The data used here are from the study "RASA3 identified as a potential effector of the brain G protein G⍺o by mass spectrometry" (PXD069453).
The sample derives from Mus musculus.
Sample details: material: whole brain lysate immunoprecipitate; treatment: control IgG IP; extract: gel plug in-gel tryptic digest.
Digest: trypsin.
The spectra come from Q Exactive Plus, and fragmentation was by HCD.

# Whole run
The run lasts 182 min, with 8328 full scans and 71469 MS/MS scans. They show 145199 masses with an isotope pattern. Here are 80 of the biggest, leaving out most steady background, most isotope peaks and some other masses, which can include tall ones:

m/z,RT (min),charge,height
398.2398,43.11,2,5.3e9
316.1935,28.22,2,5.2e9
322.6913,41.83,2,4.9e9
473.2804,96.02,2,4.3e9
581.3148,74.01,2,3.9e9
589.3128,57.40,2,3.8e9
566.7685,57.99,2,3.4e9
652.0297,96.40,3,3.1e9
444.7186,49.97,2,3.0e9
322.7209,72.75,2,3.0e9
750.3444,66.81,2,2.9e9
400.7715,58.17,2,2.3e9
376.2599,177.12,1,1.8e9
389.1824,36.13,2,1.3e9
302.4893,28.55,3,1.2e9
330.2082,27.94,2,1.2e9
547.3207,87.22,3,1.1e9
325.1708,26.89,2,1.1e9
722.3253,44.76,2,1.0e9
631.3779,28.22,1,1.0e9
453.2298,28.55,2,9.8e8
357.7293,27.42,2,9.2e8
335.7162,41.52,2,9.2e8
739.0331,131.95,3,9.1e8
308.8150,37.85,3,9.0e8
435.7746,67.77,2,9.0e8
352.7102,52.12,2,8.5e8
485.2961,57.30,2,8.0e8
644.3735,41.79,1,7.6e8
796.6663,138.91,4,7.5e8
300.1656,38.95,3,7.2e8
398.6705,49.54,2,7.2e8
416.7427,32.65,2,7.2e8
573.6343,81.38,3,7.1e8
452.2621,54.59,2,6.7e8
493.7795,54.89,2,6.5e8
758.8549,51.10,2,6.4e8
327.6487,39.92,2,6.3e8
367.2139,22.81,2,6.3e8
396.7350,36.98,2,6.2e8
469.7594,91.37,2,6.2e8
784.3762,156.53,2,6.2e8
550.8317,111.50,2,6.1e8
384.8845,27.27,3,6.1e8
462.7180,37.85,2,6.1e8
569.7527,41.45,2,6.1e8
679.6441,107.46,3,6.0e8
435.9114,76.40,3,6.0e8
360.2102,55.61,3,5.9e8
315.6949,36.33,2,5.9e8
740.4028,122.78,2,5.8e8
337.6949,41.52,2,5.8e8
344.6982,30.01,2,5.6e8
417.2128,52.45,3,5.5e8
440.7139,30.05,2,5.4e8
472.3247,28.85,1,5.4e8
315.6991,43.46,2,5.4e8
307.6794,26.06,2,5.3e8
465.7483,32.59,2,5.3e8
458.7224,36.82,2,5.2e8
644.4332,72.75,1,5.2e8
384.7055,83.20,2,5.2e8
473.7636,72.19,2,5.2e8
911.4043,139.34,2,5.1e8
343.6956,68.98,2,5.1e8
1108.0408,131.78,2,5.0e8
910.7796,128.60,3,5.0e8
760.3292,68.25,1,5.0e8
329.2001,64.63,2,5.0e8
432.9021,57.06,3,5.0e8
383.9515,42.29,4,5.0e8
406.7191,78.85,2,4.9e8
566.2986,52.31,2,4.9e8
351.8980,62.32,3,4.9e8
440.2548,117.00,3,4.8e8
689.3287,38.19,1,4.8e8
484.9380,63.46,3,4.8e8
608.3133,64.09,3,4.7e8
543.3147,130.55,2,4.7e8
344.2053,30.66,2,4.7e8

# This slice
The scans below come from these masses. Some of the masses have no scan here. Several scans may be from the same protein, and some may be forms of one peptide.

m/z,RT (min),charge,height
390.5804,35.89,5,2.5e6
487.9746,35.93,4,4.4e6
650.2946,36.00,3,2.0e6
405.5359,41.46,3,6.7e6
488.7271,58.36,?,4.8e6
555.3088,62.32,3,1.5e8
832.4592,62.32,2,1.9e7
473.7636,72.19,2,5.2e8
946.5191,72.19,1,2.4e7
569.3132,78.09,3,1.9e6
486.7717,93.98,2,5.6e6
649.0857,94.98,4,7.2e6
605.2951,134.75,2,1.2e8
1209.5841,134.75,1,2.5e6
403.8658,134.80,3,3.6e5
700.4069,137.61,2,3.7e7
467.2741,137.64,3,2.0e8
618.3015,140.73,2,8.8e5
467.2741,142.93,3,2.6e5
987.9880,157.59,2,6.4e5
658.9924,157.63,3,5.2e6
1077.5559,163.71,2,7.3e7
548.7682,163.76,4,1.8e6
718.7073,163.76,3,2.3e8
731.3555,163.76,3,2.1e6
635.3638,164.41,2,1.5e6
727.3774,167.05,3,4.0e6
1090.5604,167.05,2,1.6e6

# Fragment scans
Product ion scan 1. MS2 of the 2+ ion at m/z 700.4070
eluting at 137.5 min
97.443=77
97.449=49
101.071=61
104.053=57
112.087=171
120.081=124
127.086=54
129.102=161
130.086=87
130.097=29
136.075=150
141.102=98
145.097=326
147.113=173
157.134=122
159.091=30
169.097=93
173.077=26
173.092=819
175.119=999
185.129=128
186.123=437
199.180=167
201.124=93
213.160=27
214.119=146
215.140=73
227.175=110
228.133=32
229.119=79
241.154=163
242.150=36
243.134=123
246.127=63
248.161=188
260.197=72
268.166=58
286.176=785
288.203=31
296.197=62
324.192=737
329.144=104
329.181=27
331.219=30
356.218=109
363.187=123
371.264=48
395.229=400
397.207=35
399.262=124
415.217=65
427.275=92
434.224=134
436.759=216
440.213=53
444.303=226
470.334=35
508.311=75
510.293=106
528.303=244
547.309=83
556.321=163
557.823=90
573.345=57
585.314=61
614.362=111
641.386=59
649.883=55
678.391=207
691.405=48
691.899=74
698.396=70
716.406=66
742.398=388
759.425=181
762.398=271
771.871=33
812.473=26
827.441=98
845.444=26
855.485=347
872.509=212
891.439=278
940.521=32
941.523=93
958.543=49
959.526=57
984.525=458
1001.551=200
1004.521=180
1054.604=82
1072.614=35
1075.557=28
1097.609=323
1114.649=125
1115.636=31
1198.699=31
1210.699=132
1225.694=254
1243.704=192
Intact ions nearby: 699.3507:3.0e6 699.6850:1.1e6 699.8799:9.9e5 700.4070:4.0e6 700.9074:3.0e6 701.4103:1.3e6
Ions assigned: y1 +R 175.119, y2 +R 331.219, y3 +L 444.303, y4 +E 573.345, y5 +W 759.425, y6 +L 872.509, y6++ 436.759, y7 +E 1001.551, y8++ +L 557.823, y9++ +L 614.362, y10++ +A 649.883, b2 +TA 173.092, b3 +L 286.176, b4 +L 399.262, b5 +E 528.303, b6 +L 641.386, b10 1225.694, y3-NH3 427.275, y4-NH3 556.321, y5-NH3 742.398, y6-NH3 855.485, y7-NH3 984.525, y8-NH3 1097.609, y9-NH3 1210.699, b3-H2O 268.166, b5-H2O 510.293, a2 145.097, a4 371.264, precursor-H2O++ 691.405, precursor-NH3++ 691.899, internal-AL-CO 157.134, internal-AL 185.129, internal-LL-CO 199.180, internal-LE-CO 215.140, internal-LL 227.175, internal-LE 243.134, internal-LLE 356.218, internal-WELR 585.314, Imm-R-NH3 112.087, Imm-W 159.091
Peptide call: TALLELWELRR
Confidence: 99%

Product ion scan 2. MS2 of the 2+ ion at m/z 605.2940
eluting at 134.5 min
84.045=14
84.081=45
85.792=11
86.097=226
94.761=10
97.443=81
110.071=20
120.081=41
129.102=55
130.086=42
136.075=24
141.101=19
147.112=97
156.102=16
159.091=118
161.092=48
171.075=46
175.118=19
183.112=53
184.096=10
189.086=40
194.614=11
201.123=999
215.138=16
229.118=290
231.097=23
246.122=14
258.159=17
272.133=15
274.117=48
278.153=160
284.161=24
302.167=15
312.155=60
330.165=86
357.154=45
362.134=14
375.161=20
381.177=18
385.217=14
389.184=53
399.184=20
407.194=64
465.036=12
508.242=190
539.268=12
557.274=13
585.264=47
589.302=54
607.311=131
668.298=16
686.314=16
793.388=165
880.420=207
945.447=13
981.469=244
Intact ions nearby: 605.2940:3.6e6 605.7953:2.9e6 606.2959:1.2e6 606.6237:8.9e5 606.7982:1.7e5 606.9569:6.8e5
Ions assigned: y1 +K 147.112, y2 +M 278.153, y3 +E 407.194, y4 +T 508.242, y5 +V 607.311, y6 +W 793.388, y7 +S 880.420, y8 +T 981.469, b2 +DL 229.118, b3 +T 330.165, y1-H2O 129.102, y1-NH3 130.086, y3-H2O 389.184, y5-H2O 589.302, y9-NH3++ 539.268, b3-H2O 312.155, b4-H2O 399.184, b5-H2O 585.264, a2 201.123, a3 302.167, internal-TS-CO 161.092, internal-TS-H2O 171.075, internal-TS 189.086, internal-LT 215.138, internal-TE 231.097, internal-SW-CO 246.122, internal-SW 274.117, Imm-E-H2O 84.045, Imm-K-NH3 84.081, Imm-L/I 86.097, Imm-W 159.091
Peptide call: DLTSWVTEMK
Confidence: 99%

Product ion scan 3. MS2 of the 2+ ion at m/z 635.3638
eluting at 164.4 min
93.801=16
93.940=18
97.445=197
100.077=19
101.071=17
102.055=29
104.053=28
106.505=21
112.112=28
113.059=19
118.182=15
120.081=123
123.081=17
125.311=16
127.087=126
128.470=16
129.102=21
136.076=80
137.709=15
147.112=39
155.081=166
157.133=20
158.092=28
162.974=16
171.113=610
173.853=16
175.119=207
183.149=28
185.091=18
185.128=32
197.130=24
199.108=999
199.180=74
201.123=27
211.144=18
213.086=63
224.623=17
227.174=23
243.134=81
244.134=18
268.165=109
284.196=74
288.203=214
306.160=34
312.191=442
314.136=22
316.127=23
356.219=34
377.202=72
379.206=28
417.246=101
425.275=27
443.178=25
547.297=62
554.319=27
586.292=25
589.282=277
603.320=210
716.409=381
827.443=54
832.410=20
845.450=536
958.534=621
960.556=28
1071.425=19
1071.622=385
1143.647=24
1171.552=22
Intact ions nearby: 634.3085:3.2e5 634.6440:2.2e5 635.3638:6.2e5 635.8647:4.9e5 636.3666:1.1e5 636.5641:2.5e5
Ions assigned: y1 +R 175.119, y2 +L 288.203, y3 +E 417.246, y4 +W 603.320, y5 +L 716.409, y6 +E 845.450, y7 +L 958.534, y8 +L 1071.622, b2 +(+26)-TA 199.108, b3 +L 312.191, b4 +L 425.275, b5 +E 554.319, y1-NH3 158.092, y6-H2O 827.443, a1 100.077, a2 171.113, a3 284.196, internal-AL-CO 157.133, internal-AL 185.128, internal-LL-CO 199.180, internal-LL 227.174, internal-LE 243.134, internal-WE 316.127, internal-LLE 356.219, Imm-E 102.055
Peptide call: (+26)-TALLELWELR
Confidence: 80%
Also possible: something unlisted, probability 20%

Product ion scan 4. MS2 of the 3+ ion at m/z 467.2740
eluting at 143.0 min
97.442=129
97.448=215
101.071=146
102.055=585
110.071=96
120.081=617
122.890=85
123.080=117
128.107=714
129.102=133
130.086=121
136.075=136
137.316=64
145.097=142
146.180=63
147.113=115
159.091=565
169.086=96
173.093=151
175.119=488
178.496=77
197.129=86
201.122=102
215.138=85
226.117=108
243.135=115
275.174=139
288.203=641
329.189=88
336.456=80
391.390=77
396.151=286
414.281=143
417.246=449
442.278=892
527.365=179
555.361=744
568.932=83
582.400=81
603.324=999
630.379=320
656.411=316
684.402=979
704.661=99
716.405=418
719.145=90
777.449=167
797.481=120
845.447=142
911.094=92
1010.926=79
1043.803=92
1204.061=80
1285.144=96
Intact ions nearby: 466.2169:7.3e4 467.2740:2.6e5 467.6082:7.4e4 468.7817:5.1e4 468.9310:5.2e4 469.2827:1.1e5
Ions assigned: y1 +R 175.119, y2 +L 288.203, y3 +E 417.246, y4 +W 603.324, y5 +L 716.405, y6 +E 845.447, b3 +RTA 329.189, b4 +L 442.278, b5 +L 555.361, b6 +E 684.402, b7 +L 797.481, a4 414.281, a5 527.365, a6 656.411, internal-TA-CO 145.097, internal-TA 173.093, internal-LE-CO 215.138, internal-LE 243.135, Imm-E 102.055, Imm-W 159.091
Peptide call: RTALLELWELR
Confidence: 99%

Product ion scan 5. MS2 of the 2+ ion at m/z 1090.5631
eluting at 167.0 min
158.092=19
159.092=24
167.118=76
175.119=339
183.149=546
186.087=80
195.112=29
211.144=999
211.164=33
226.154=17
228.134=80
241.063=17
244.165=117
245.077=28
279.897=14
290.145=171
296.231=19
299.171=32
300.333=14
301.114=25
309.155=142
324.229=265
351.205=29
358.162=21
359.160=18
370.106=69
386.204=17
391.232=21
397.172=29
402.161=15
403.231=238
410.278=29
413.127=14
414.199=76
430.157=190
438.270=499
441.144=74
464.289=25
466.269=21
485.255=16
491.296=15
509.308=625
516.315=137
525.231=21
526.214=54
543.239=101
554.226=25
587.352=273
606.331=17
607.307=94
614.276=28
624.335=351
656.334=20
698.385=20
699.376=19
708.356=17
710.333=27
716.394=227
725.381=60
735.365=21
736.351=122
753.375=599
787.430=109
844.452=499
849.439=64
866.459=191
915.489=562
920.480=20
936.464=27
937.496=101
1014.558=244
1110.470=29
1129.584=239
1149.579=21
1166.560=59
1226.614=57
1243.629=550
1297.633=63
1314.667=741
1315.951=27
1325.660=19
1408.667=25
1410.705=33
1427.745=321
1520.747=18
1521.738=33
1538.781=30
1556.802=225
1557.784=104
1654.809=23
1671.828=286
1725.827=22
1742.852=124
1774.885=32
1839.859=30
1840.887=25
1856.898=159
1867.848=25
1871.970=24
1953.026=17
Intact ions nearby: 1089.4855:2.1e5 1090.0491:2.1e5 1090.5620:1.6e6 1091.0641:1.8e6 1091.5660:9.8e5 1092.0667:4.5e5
Ions assigned: y1 +R 175.119, y2 +D 290.145, y3 +L 403.231, y4 +L 516.315, y5 +A 587.352, y6 +E 716.394, y7 +A 787.430, y8 +G 844.452, y9 +A 915.489, y10 +V 1014.558, y11 +D 1129.584, y12 +N 1243.629, y13 +A 1314.667, y14 +L 1427.745, y15 +E 1556.802, y16 +D 1671.828, y17 +A 1742.852, y18 +N 1856.898, b2 +(+26)-AL 211.144, b3 +I 324.229, b4 +N 438.270, b5 +A 509.308, b6 +D 624.335, b7 +E 753.375, b8 +L 866.459, b9 +A 937.496, b11 +ND 1166.560, y1-NH3 158.092, y3-NH3 386.204, y6-H2O 698.385, y13-NH3 1297.633, y15-H2O 1538.781, y17-NH3 1725.827, y18-NH3 1839.859, b5-H2O 491.296, b6-H2O 606.331, b6-NH3 607.307, b7-H2O 735.365, b7-NH3 736.351, b8-NH3 849.439, b9-NH3 920.480, a2 183.149, a3 296.231, a4 410.278, a7 725.381, internal-NA 186.087, internal-IN 228.134, internal-DE 245.077, internal-INA 299.171, internal-NAD 301.114, internal-DEL 358.162, internal-INAD 414.199, internal-NADE 430.157
Peptide call: (+26)-ALINADELANDVAGAEALLDR
Confidence: 85%
Also possible: something unlisted, probability 15%

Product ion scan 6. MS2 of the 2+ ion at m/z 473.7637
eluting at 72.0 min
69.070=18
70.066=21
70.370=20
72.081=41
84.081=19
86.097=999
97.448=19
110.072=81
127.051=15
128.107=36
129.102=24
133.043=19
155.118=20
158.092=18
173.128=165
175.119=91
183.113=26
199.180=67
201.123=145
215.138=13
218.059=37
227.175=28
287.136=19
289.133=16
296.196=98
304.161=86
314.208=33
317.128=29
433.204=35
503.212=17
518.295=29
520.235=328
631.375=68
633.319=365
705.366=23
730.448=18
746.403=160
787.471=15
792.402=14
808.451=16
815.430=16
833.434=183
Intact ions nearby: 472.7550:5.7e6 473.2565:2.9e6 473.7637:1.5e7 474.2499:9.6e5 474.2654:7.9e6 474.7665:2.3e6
Ions assigned: y1 +R 175.119, y2 +E 304.161, y3 +E 433.204, y4 +S 520.235, y5 +L 633.319, y6 +I 746.403, y7 +S 833.434, b2 +LS 201.123, b3 +I 314.208, y1-NH3 158.092, y2-NH3 287.136, y4-NH3 503.212, y7-H2O 815.430, b2-H2O 183.113, b3-H2O 296.196, a2 173.128, internal-IL-CO 199.180, internal-IL 227.175, Imm-L/I 86.097
Peptide call: LSILSEER
Confidence: 99%

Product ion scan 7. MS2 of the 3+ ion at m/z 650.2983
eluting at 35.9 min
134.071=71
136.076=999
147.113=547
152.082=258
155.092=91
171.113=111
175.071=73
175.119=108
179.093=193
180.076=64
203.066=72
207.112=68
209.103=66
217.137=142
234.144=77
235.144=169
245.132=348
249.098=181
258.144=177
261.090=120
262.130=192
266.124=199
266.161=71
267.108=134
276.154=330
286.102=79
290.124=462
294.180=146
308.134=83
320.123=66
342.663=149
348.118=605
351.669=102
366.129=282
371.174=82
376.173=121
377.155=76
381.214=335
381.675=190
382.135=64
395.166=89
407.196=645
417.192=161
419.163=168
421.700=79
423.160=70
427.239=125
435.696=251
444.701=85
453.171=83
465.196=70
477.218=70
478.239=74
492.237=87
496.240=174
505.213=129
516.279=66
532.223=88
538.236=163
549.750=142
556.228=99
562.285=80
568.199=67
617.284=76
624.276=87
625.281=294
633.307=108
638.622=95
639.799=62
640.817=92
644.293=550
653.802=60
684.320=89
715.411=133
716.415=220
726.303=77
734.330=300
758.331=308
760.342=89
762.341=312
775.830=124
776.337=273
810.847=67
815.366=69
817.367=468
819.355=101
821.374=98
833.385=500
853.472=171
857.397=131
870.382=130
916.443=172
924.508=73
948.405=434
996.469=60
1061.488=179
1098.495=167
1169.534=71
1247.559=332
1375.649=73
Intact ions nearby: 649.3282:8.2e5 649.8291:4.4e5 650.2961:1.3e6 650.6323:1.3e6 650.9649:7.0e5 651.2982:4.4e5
Ions assigned: y1 +K 147.113, y2 +F 294.180, y3 +S 381.214, y4 +D 496.240, y5 +E 625.281, y6 +H 762.341, y6++ 381.675, y7 +A 833.385, y7++ 417.192, y8 +D 948.405, y9 +I 1061.488, y11 +GE 1247.559, y11++ 624.276, y12 +K 1375.649, y14++ +EH 821.374, b1 +(ac)-H 180.076, b2 +Q 308.134, b5++ +EHK 351.669, b7++ +GE 444.701, y7-H2O 815.366, b2-H2O 290.124, b3-H2O 419.163, b4-H2O 556.228, b5-H2O 684.320, b5-H2O++ 342.663, b6-H2O++ 371.174, b7-H2O 870.382, b7-H2O++ 435.696, b8-H2O++ 492.237, b9-H2O 1098.495, b9-H2O++ 549.750, b10-H2O 1169.534, b11-H2O++ 653.802, b13-H2O++ 775.830, b14-H2O++ 819.355, a1 152.082, precursor-H2O+++ 644.293, internal-DS-CO 175.071, internal-DS 203.066, internal-AH 209.103, internal-EH-H2O 249.098, internal-HK 266.161, internal-EH 267.108, internal-QEH-H2O 377.155, internal-HED 382.135, internal-QEH 395.166, internal-DAHE 453.171
Peptide call: (ac)-HQEHKGEIDAHEDSFK
Confidence: 40%
Also possible: HQEHK(ac)GEIDAHEDSFK, probability 25%; something unlisted, probability 35%
Too few site-determining ions to place the modification firmly.

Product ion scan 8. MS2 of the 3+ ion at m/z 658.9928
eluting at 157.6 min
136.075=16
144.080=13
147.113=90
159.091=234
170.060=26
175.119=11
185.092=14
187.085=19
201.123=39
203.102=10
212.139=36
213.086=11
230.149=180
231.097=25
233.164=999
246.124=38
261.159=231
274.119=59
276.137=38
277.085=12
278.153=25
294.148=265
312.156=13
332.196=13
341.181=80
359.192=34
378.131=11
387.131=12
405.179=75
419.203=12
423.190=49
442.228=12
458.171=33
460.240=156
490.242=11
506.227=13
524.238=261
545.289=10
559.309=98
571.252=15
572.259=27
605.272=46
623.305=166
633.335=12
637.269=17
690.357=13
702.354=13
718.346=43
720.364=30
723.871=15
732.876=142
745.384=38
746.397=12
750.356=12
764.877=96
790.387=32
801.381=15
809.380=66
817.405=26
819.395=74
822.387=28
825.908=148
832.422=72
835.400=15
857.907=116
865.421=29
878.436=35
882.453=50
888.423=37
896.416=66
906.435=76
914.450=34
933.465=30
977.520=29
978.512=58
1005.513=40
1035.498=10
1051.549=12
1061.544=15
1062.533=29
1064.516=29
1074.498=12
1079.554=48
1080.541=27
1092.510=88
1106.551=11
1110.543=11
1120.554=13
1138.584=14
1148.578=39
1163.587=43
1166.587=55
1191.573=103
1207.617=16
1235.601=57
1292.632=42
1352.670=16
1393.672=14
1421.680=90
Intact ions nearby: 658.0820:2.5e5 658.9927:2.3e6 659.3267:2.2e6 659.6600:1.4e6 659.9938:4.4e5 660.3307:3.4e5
Ions assigned: y1 +K 147.113, y2 +M(ox) 294.148, y3 +E 423.190, y4 +T 524.238, y5 +V 623.305, y5++ 312.156, y6 +W 809.380, y7 +S 896.416, y9 +LT 1110.543, y12++ +FRD 764.877, y13++ +D 822.387, y14++ +A 857.907, y15++ +L 914.450, b2 +FL 261.159, b3 +A 332.196, b7 865.421, b8 +L 978.512, b9 +T 1079.554, b10 +S 1166.587, b11 +W 1352.670, y2-CH4SO 230.149, y2-H2O 276.137, y3-CH4SO 359.192, y3-H2O 405.179, y4-CH4SO 460.240, y4-H2O 506.227, y5-CH4SO 559.309, y6-CH4SO 745.384, y7-CH4SO 832.422, y8-CH4SO 933.465, y12-CH4SO++ 732.876, y13-CH4SO++ 790.387, y14-CH4SO++ 825.908, y15-CH4SO++ 882.453, b9-H2O 1061.544, b9-NH3 1062.533, b10-H2O 1148.578, a2 233.164, a9 1051.549, a10 1138.584, internal-VT 201.123, internal-TE-CO 203.102, internal-TE-H2O 213.086, internal-TE 231.097, internal-SW-CO 246.124, internal-SW 274.119, internal-EM(ox) 277.085, internal-TEM(ox) 378.131, internal-DFR 419.203, internal-ADFR 490.242, Imm-W 159.091
Peptide call: FLADFRDLTSWVTEM(ox)K
Confidence: 99%

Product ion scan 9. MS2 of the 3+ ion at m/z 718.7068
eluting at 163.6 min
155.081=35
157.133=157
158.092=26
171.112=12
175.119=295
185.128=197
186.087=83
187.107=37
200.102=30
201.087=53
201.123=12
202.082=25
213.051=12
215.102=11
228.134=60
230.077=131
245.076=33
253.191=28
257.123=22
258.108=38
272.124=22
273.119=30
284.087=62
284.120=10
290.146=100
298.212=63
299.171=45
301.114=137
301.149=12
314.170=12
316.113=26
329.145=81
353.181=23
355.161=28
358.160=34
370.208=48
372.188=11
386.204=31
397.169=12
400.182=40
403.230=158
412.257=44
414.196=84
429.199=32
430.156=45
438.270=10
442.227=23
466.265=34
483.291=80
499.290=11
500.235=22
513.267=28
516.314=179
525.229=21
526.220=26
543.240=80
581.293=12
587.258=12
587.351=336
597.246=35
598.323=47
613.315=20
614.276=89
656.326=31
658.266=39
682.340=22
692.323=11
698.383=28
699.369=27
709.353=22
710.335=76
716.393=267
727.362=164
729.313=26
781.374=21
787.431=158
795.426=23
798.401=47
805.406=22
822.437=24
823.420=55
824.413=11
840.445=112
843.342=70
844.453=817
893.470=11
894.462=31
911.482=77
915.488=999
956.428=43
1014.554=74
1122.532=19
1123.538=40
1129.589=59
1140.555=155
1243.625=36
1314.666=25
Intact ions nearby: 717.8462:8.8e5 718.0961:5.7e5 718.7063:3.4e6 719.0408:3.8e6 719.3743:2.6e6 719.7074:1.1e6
Against scan 5, the neutral mass is about 26.01 Da lighter. Recurring here: that scan's y6, y7, y8, y9, y10, y11, y12 and y13. Shifted by that mass: that scan's b2 to 185.128, b3 to 298.212, b4 to 412.257, b5 to 483.291, b6 to 598.323.
Ions assigned: y1 +R 175.119, y2 +D 290.146, y3 +L 403.230, y4 +L 516.314, y5 +A 587.351, y6 +E 716.393, y7 +A 787.431, y8 +G 844.453, y9 +A 915.488, y10 +V 1014.554, y11 +D 1129.589, y12 +N 1243.625, y13 +A 1314.666, b2 +AL 185.128, b3 +I 298.212, b4 +N 412.257, b5 +A 483.291, b6 +D 598.323, b7 +E 727.362, b8 +L 840.445, b9 +A 911.482, b11 +ND 1140.555, y1-NH3 158.092, y2-NH3 273.119, y3-NH3 386.204, y4-NH3 499.290, y6-H2O 698.383, y6-NH3 699.369, y12-H2O++ 613.315, b5-NH3 466.265, b6-NH3 581.293, b7-H2O 709.353, b7-NH3 710.335, b8-H2O 822.437, b8-NH3 823.420, b9-H2O 893.470, b9-NH3 894.462, b11-H2O 1122.532, a2 157.133, internal-VA 171.112, internal-NA 186.087, internal-DV-CO 187.107, internal-AGA 200.102, internal-AE 201.087, internal-ND-CO 202.082, internal-DV 215.102, internal-IN 228.134, internal-ND 230.077, internal-DE 245.076, internal-GAE 258.108, internal-AEA 272.124, internal-INA 299.171, internal-NAD 301.114, internal-ELA 314.170, internal-ADE 316.113, internal-NDV 329.145, internal-DEL 358.160, internal-ANDV 400.182, internal-INAD 414.196, internal-ADEL 429.199, internal-NADE 430.156
Peptide call: ALINADELANDVAGAEALLDR
Confidence: 99%

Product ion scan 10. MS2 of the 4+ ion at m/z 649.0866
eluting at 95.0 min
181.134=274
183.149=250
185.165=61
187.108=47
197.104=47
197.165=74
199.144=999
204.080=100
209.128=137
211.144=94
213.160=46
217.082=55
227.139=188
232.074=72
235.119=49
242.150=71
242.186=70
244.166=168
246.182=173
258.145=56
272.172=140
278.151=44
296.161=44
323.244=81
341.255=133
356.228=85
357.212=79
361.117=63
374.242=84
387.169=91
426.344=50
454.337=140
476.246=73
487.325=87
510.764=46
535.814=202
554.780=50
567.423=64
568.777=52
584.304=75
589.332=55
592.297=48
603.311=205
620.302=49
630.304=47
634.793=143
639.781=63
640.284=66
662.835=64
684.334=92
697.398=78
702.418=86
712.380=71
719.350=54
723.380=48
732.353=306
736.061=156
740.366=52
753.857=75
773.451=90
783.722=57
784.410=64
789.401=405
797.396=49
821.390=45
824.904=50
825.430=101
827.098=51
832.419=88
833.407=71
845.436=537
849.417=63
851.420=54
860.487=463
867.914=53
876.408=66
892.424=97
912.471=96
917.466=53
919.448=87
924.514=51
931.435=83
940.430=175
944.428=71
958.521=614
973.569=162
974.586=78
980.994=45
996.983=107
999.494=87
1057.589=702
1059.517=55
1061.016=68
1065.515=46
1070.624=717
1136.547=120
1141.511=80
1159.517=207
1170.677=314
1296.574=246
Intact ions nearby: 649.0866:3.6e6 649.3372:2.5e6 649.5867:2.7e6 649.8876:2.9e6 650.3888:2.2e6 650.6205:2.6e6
Ions assigned: y2 +VK 246.182, y3 +Q 374.242, y4 +I 487.325, y4++ 244.166, y6 +SQ 702.418, y7 +A 773.451, y8 +S 860.487, y9 +L 973.569, y10 +P 1070.624, y10++ 535.814, y19+++ 712.380, y20+++ +A 736.061, y21+++ +C(cam) 789.401, y22+++ +L 827.098, y3-H2O 356.228, y3-NH3 357.212, internal-C(cam)AE 361.117, internal-PLSASQ 584.304
Peptide call: (carb)-ALC(cam)AEADRLQQSHPLSASQIQVK
Confidence: 75%
Also possible: something unlisted, probability 25%

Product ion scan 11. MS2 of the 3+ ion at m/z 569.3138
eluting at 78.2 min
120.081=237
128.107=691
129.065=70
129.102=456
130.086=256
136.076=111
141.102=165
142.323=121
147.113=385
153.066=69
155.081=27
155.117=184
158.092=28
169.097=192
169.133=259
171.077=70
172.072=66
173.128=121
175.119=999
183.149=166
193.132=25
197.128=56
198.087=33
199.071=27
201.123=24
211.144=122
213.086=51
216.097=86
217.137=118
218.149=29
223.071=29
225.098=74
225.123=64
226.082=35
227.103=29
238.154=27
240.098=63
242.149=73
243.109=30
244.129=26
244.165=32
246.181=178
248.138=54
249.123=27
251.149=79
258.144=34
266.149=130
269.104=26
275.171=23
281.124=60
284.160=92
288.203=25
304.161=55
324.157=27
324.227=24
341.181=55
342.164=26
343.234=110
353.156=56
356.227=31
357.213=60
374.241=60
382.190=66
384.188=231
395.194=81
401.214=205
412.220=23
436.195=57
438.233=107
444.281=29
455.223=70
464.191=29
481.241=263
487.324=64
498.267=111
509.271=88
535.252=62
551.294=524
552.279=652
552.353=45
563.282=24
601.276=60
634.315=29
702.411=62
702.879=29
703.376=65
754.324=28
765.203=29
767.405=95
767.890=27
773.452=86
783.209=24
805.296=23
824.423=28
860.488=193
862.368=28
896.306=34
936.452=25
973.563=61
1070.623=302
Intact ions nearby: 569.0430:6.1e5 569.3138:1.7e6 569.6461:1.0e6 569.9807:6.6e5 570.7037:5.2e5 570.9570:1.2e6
Ions assigned: y1 +K 147.113, y2 +V 246.181, y3 +Q 374.241, y4 +I 487.324, y4++ 244.165, y6 +SQ 702.411, y7 +A 773.452, y8 +S 860.488, y9 +L 973.563, y10 +P 1070.623, b2 +(ac)-LQ 284.160, b3 +Q 412.220, y1-H2O 129.102, y1-NH3 130.086, y3-H2O 356.227, y3-NH3 357.213, y13-H2O++ 702.879, y13-NH3++ 703.376, y14-NH3++ 767.405, b2-H2O 266.149, b3-NH3 395.194, b4-H2O 481.241, a1 128.107, internal-QSH 353.156
Peptide call: (ac)-LQQSHPLSASQIQVK
Confidence: 85%
Also possible: something unlisted, probability 15%

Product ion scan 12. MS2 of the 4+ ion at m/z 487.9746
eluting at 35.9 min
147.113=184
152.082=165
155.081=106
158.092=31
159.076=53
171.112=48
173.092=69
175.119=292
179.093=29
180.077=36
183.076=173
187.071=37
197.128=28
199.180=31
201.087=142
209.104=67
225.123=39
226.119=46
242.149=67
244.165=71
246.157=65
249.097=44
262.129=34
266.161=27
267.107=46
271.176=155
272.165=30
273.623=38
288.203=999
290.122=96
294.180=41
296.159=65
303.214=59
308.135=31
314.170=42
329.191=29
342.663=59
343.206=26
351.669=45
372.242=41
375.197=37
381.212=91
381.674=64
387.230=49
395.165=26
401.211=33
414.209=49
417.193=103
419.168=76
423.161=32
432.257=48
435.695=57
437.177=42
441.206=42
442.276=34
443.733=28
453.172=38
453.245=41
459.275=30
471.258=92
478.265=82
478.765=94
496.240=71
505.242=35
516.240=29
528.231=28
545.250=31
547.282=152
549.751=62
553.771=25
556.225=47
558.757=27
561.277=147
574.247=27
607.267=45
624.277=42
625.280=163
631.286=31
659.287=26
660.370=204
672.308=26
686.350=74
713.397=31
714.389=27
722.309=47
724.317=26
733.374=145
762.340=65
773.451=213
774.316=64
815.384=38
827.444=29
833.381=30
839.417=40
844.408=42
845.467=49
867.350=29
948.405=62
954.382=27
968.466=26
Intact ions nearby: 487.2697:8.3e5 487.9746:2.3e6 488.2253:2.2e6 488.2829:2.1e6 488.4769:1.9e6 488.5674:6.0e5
Ions assigned: y1 +K 147.113, y2 +F 294.180, y3 +S 381.212, y4 +D 496.240, y5 +E 625.280, y6 +H 762.340, y6++ 381.674, y7 +A 833.381, y7++ 417.193, y8 +D 948.405, y11++ +GEI 624.277, b1 +(ac)-H 180.077, b2 +Q 308.135, b3 +E 437.177, b5++ +HK 351.669, b9++ 558.757, y5-H2O 607.267, b2-H2O 290.122, b3-H2O 419.168, b4-H2O 556.225, b5-H2O++ 342.663, b7-H2O++ 435.695, b9-H2O++ 549.751, a1 152.082, internal-QEH 395.165, internal-DAHE 453.172
Peptide call: (ac)-HQEHKGEIDAHEDSFK
Confidence: 85%
Also possible: something unlisted, probability 15%

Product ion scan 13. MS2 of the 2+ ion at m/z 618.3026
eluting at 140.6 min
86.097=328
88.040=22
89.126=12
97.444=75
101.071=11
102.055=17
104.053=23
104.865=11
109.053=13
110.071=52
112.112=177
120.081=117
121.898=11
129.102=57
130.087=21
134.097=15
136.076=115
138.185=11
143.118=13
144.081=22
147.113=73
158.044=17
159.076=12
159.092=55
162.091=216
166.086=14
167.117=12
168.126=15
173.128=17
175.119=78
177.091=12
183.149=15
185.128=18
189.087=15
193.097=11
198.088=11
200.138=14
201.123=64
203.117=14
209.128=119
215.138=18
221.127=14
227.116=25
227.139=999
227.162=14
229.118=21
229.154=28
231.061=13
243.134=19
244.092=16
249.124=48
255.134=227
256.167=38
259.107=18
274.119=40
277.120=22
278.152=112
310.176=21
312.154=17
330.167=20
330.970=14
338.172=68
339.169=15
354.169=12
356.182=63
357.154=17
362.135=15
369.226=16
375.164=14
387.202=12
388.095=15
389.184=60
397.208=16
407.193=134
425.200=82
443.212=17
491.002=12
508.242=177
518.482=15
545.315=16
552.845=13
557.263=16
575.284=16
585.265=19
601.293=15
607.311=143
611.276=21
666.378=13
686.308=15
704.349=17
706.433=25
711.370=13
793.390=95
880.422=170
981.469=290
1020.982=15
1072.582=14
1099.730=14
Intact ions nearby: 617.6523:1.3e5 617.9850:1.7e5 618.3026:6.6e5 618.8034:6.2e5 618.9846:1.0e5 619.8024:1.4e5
Relative to scan 2, the neutral mass is about 26.02 Da heavier. The peaks in common include scan 2's y1, y2, y3, y4, y5, y6, y7 and y8. Moved by the same mass: that scan's b2 to 255.134, b3 to 356.182.
Ions assigned: y1 +K 147.113, y2 +M 278.152, y3 +E 407.193, y4 +T 508.242, y5 +V 607.311, y6 +W 793.390, y7 +S 880.422, y8 +T 981.469, b2 +(+26)-DL 255.134, b3 +T 356.182, b4 +S 443.212, y1-H2O 129.102, y1-NH3 130.087, y3-H2O 389.184, b3-H2O 338.172, b4-H2O 425.200, b5-H2O 611.276, a2 227.139, internal-VT-CO 173.128, internal-TS 189.087, internal-VT 201.123, internal-LT 215.138, internal-SW 274.119, internal-VTE-H2O 312.154, internal-VTE 330.167, internal-TSW-H2O 357.154, internal-TEM 362.135, internal-TSW 375.164, internal-WVT 387.202, Imm-L/I 86.097, Imm-D 88.040, Imm-E 102.055, Imm-M 104.053, Imm-W 159.092
Peptide call: (+26)-DLTSWVTEMK
Confidence: 85%
Also possible: something unlisted, probability 15%

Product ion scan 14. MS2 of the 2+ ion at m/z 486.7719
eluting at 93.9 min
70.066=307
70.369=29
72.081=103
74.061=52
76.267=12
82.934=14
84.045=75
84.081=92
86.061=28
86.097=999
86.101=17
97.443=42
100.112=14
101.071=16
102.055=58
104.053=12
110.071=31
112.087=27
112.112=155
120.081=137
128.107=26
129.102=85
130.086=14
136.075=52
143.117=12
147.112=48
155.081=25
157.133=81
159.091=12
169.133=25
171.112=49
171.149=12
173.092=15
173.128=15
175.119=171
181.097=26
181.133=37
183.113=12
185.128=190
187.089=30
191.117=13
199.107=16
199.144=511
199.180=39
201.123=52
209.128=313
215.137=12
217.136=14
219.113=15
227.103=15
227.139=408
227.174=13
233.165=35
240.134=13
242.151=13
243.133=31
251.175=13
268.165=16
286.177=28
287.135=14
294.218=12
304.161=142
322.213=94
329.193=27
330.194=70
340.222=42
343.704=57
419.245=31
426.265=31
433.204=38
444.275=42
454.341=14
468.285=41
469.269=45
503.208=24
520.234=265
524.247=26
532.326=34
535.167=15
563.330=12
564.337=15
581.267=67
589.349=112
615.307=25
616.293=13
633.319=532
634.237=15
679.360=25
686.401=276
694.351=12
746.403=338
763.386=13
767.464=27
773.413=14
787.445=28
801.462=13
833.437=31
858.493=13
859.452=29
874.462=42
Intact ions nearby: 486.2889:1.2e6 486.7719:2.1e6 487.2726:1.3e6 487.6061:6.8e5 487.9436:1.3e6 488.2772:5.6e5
Against scan 6, this peptide measures about 26.02 Da heavier. Shared peaks include scan 6's y1, y2, y3, y4, y5, y6 and y7. Shifted by that mass: that scan's b2 to 227.139, b3 to 340.222.
Ions assigned: y1 +R 175.119, y2 +E 304.161, y3 +E 433.204, y4 +S 520.234, y5 +L 633.319, y6 +I 746.403, y7 +S 833.437, b2 +(+26)-LS 227.139, b3 +I 340.222, y2-NH3 287.135, y4-NH3 503.208, y5-H2O 615.307, y5-NH3 616.293, b2-H2O 209.128, b3-H2O 322.213, a1 112.112, a2 199.144, internal-SI-CO 173.128, internal-SI-H2O 183.113, internal-IL-CO 199.180, internal-SI 201.123, internal-IL 227.174, Imm-E-H2O 84.045, Imm-L/I 86.097, Imm-E 102.055, Imm-R-NH3 112.087
Peptide call: (+26)-LSILSEER
Confidence: 85%
Also possible: something unlisted, probability 15%

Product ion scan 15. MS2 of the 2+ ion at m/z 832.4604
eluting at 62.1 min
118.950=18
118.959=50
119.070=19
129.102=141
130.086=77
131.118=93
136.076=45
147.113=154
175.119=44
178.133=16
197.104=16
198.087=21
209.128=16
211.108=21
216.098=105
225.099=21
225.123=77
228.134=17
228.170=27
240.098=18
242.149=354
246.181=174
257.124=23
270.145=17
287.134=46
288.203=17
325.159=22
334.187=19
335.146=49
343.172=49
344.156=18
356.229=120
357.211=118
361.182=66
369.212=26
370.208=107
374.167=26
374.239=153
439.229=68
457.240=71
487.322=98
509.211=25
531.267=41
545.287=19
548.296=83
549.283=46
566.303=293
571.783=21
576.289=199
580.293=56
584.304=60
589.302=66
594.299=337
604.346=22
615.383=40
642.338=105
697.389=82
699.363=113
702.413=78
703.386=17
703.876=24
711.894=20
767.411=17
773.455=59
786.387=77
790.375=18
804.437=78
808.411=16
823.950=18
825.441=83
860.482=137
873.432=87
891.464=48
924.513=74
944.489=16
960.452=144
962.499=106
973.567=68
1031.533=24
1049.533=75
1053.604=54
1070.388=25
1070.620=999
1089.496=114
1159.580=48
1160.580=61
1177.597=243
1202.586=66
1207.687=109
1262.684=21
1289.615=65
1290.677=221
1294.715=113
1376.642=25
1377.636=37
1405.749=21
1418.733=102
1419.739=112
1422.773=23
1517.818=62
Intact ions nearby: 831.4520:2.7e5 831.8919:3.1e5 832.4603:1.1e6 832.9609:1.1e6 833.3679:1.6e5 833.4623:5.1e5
Against scan 11, this peptide measures about 42.01 Da lighter. Shared peaks include that scan's y2, y3, y4, y6, y7, y8, y9 and y10. Shifted by that mass: scan 11's b2 to 242.149, b3 to 370.208.
Ions assigned: y1 +K 147.113, y2 +V 246.181, y3 +Q 374.239, y4 +I 487.322, y5 +Q 615.383, y6 +S 702.413, y7 +A 773.455, y8 +S 860.482, y9 +L 973.567, y10 +P 1070.620, y11 +H 1207.687, y11++ 604.346, y12 +S 1294.715, y13 +Q 1422.773, y13++ 711.894, b2 +LQ 242.149, b3 +Q 370.208, b4 +S 457.240, b5 +H 594.299, b7 +PL 804.437, b8 +S 891.464, b9 +A 962.499, b10 +S 1049.533, b11 +Q 1177.597, b11++ 589.302, b12 +I 1290.677, b13 +Q 1418.733, b14 +V 1517.818, y1-H2O 129.102, y1-NH3 130.086, y2-H2O 228.170, y3-H2O 356.229, y3-NH3 357.211, y10-NH3 1053.604, y13-NH3 1405.749, y14-NH3++ 767.411, b2-NH3 225.123, b4-H2O 439.229, b5-H2O 576.289, b9-H2O 944.489, b10-H2O 1031.533, b11-H2O 1159.580, b11-NH3 1160.580, b11-H2O++ 580.293, a5 566.303, a12 1262.684, precursor-NH3++ 823.950, internal-SH-CO 197.104, internal-QS-H2O 198.087, internal-QS 216.098, internal-SH 225.099, internal-QV 228.134, internal-QQ 257.124, internal-ASQ 287.134, internal-QQS 344.156, internal-PLSA 369.212, internal-SASQ 374.167, internal-PLSASQ 584.304, b13 iso1 1419.739
Peptide call: LQQSHPLSASQIQVK
Confidence: 99%

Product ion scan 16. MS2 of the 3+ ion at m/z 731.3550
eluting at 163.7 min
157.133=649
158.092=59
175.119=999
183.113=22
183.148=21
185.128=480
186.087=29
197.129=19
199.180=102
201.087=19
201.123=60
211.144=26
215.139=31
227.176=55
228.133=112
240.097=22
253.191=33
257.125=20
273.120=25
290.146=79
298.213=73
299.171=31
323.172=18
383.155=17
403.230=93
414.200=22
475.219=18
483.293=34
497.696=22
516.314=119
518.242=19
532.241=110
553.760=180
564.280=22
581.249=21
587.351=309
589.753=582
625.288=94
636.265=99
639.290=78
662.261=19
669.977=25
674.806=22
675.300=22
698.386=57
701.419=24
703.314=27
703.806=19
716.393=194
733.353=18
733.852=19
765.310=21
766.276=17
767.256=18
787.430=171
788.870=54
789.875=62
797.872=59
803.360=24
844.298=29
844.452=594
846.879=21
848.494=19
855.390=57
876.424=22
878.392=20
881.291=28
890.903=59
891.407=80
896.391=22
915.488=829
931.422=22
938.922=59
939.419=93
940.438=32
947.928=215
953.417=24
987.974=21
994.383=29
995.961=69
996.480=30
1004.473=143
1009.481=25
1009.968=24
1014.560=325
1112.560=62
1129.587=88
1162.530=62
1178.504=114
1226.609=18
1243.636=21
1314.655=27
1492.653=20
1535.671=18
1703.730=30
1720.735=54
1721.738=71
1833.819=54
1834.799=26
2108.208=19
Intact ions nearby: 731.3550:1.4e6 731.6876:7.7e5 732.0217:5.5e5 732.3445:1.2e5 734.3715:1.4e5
Relative to scan 9, the neutral mass is about 37.94 Da heavier. Recurring here: scan 9's y6, y7, y8, y9, y10, y11, y12 and y13. Shifted by that mass: that scan's b7 to 765.310, b8 to 878.392, b11 to 1178.504.
Ions assigned: y1 +R 175.119, y2 +D 290.146, y3 +L 403.230, y4 +L 516.314, y5 +A 587.351, y6 +E 716.393, y7 +A 787.430, y8 +G 844.452, y9 +A 915.488, y10 +V 1014.560, y11 +D 1129.587, y12 +N 1243.636, y13 +A 1314.655, y15++ +E(ca)L 797.872, y16++ +D 855.390, y17++ +A 890.903, y18++ +N 947.928, y19++ +I 1004.473, y19+++ 669.977, b2 +AL 185.128, b3 +I 298.213, b5 +NA 483.293, b7 +DE(ca) 765.310, b8 +L 878.392, b11 +AND 1178.504, y1-NH3 158.092, y2-NH3 273.120, y6-H2O 698.386, y11-NH3 1112.560, y12-NH3 1226.609, y15-H2O++ 788.870, y16-NH3++ 846.879, y18-H2O++ 938.922, y18-NH3++ 939.419, y19-NH3++ 995.961, b9-H2O 931.422, a2 157.133, internal-NA 186.087, internal-LI-CO 199.180, internal-AE 201.087, internal-LI 227.176, internal-IN 228.133, internal-INA 299.171, internal-INAD 414.200, y17++ iso1 891.407
Peptide call: ALINADELANDVAGAEALLDR and a calcium ion in place of two protons (+37.947 Da), position not fixed by the fragments
Confidence: 90%

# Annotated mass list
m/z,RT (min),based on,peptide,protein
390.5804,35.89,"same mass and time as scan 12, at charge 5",(ac)-HQEHKGEIDAHEDSFK,Sptan1
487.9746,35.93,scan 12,(ac)-HQEHKGEIDAHEDSFK,Sptan1
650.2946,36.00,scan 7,(ac)-HQEHKGEIDAHEDSFK (only a guess),"Sptan1, if the peptide is right"
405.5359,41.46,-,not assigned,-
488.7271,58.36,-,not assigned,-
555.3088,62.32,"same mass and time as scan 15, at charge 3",LQQSHPLSASQIQVK,Sptan1
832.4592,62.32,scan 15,LQQSHPLSASQIQVK,Sptan1
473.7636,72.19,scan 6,LSILSEER,Sptan1
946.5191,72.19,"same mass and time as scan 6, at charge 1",LSILSEER,Sptan1
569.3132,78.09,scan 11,(ac)-LQQSHPLSASQIQVK,Sptan1
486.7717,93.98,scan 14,(+26)-LSILSEER,Sptan1
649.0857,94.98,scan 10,(carb)-ALC(cam)AEADRLQQSHPLSASQIQVK (uncertain),"Sptan1, if the peptide is right"
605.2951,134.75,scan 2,DLTSWVTEMK,Sptan1
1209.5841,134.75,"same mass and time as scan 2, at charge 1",DLTSWVTEMK,Sptan1
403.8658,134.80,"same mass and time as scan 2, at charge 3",DLTSWVTEMK,Sptan1
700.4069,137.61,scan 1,TALLELWELRR,Sptan1
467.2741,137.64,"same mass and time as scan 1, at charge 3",TALLELWELRR,Sptan1
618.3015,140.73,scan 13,(+26)-DLTSWVTEMK,Sptan1
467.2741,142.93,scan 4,RTALLELWELR,Sptan1
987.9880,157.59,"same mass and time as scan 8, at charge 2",FLADFRDLTSWVTEM(ox)K,Sptan1
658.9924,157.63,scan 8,FLADFRDLTSWVTEM(ox)K,Sptan1
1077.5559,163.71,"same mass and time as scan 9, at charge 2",ALINADELANDVAGAEALLDR,Sptan1
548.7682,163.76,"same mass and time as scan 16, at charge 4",ALINADELANDVAGAEALLDR with a calcium ion in place of two protons (+37.947 Da) (unlocalised),Sptan1
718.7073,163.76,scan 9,ALINADELANDVAGAEALLDR,Sptan1
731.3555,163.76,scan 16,ALINADELANDVAGAEALLDR with a calcium ion in place of two protons (+37.947 Da); the site is not settled,Sptan1
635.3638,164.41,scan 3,(+26)-TALLELWELR (uncertain),"Sptan1, if the peptide is right"
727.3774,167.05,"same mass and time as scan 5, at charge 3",(+26)-ALINADELANDVAGAEALLDR,Sptan1
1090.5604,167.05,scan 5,(+26)-ALINADELANDVAGAEALLDR,Sptan1

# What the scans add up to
- Scans 1, 2, 4, 5, 6, 8, 9, 11, 12, 13, 14, 15 and 16: 8 peptides of Spectrin alpha chain, non-erythrocytic 1 (Sptan1, P16546). These scans cover residues 321-335, 366-418 and 442-460 of its 2472 residues. Scans 3, 7 and 10 may belong here too.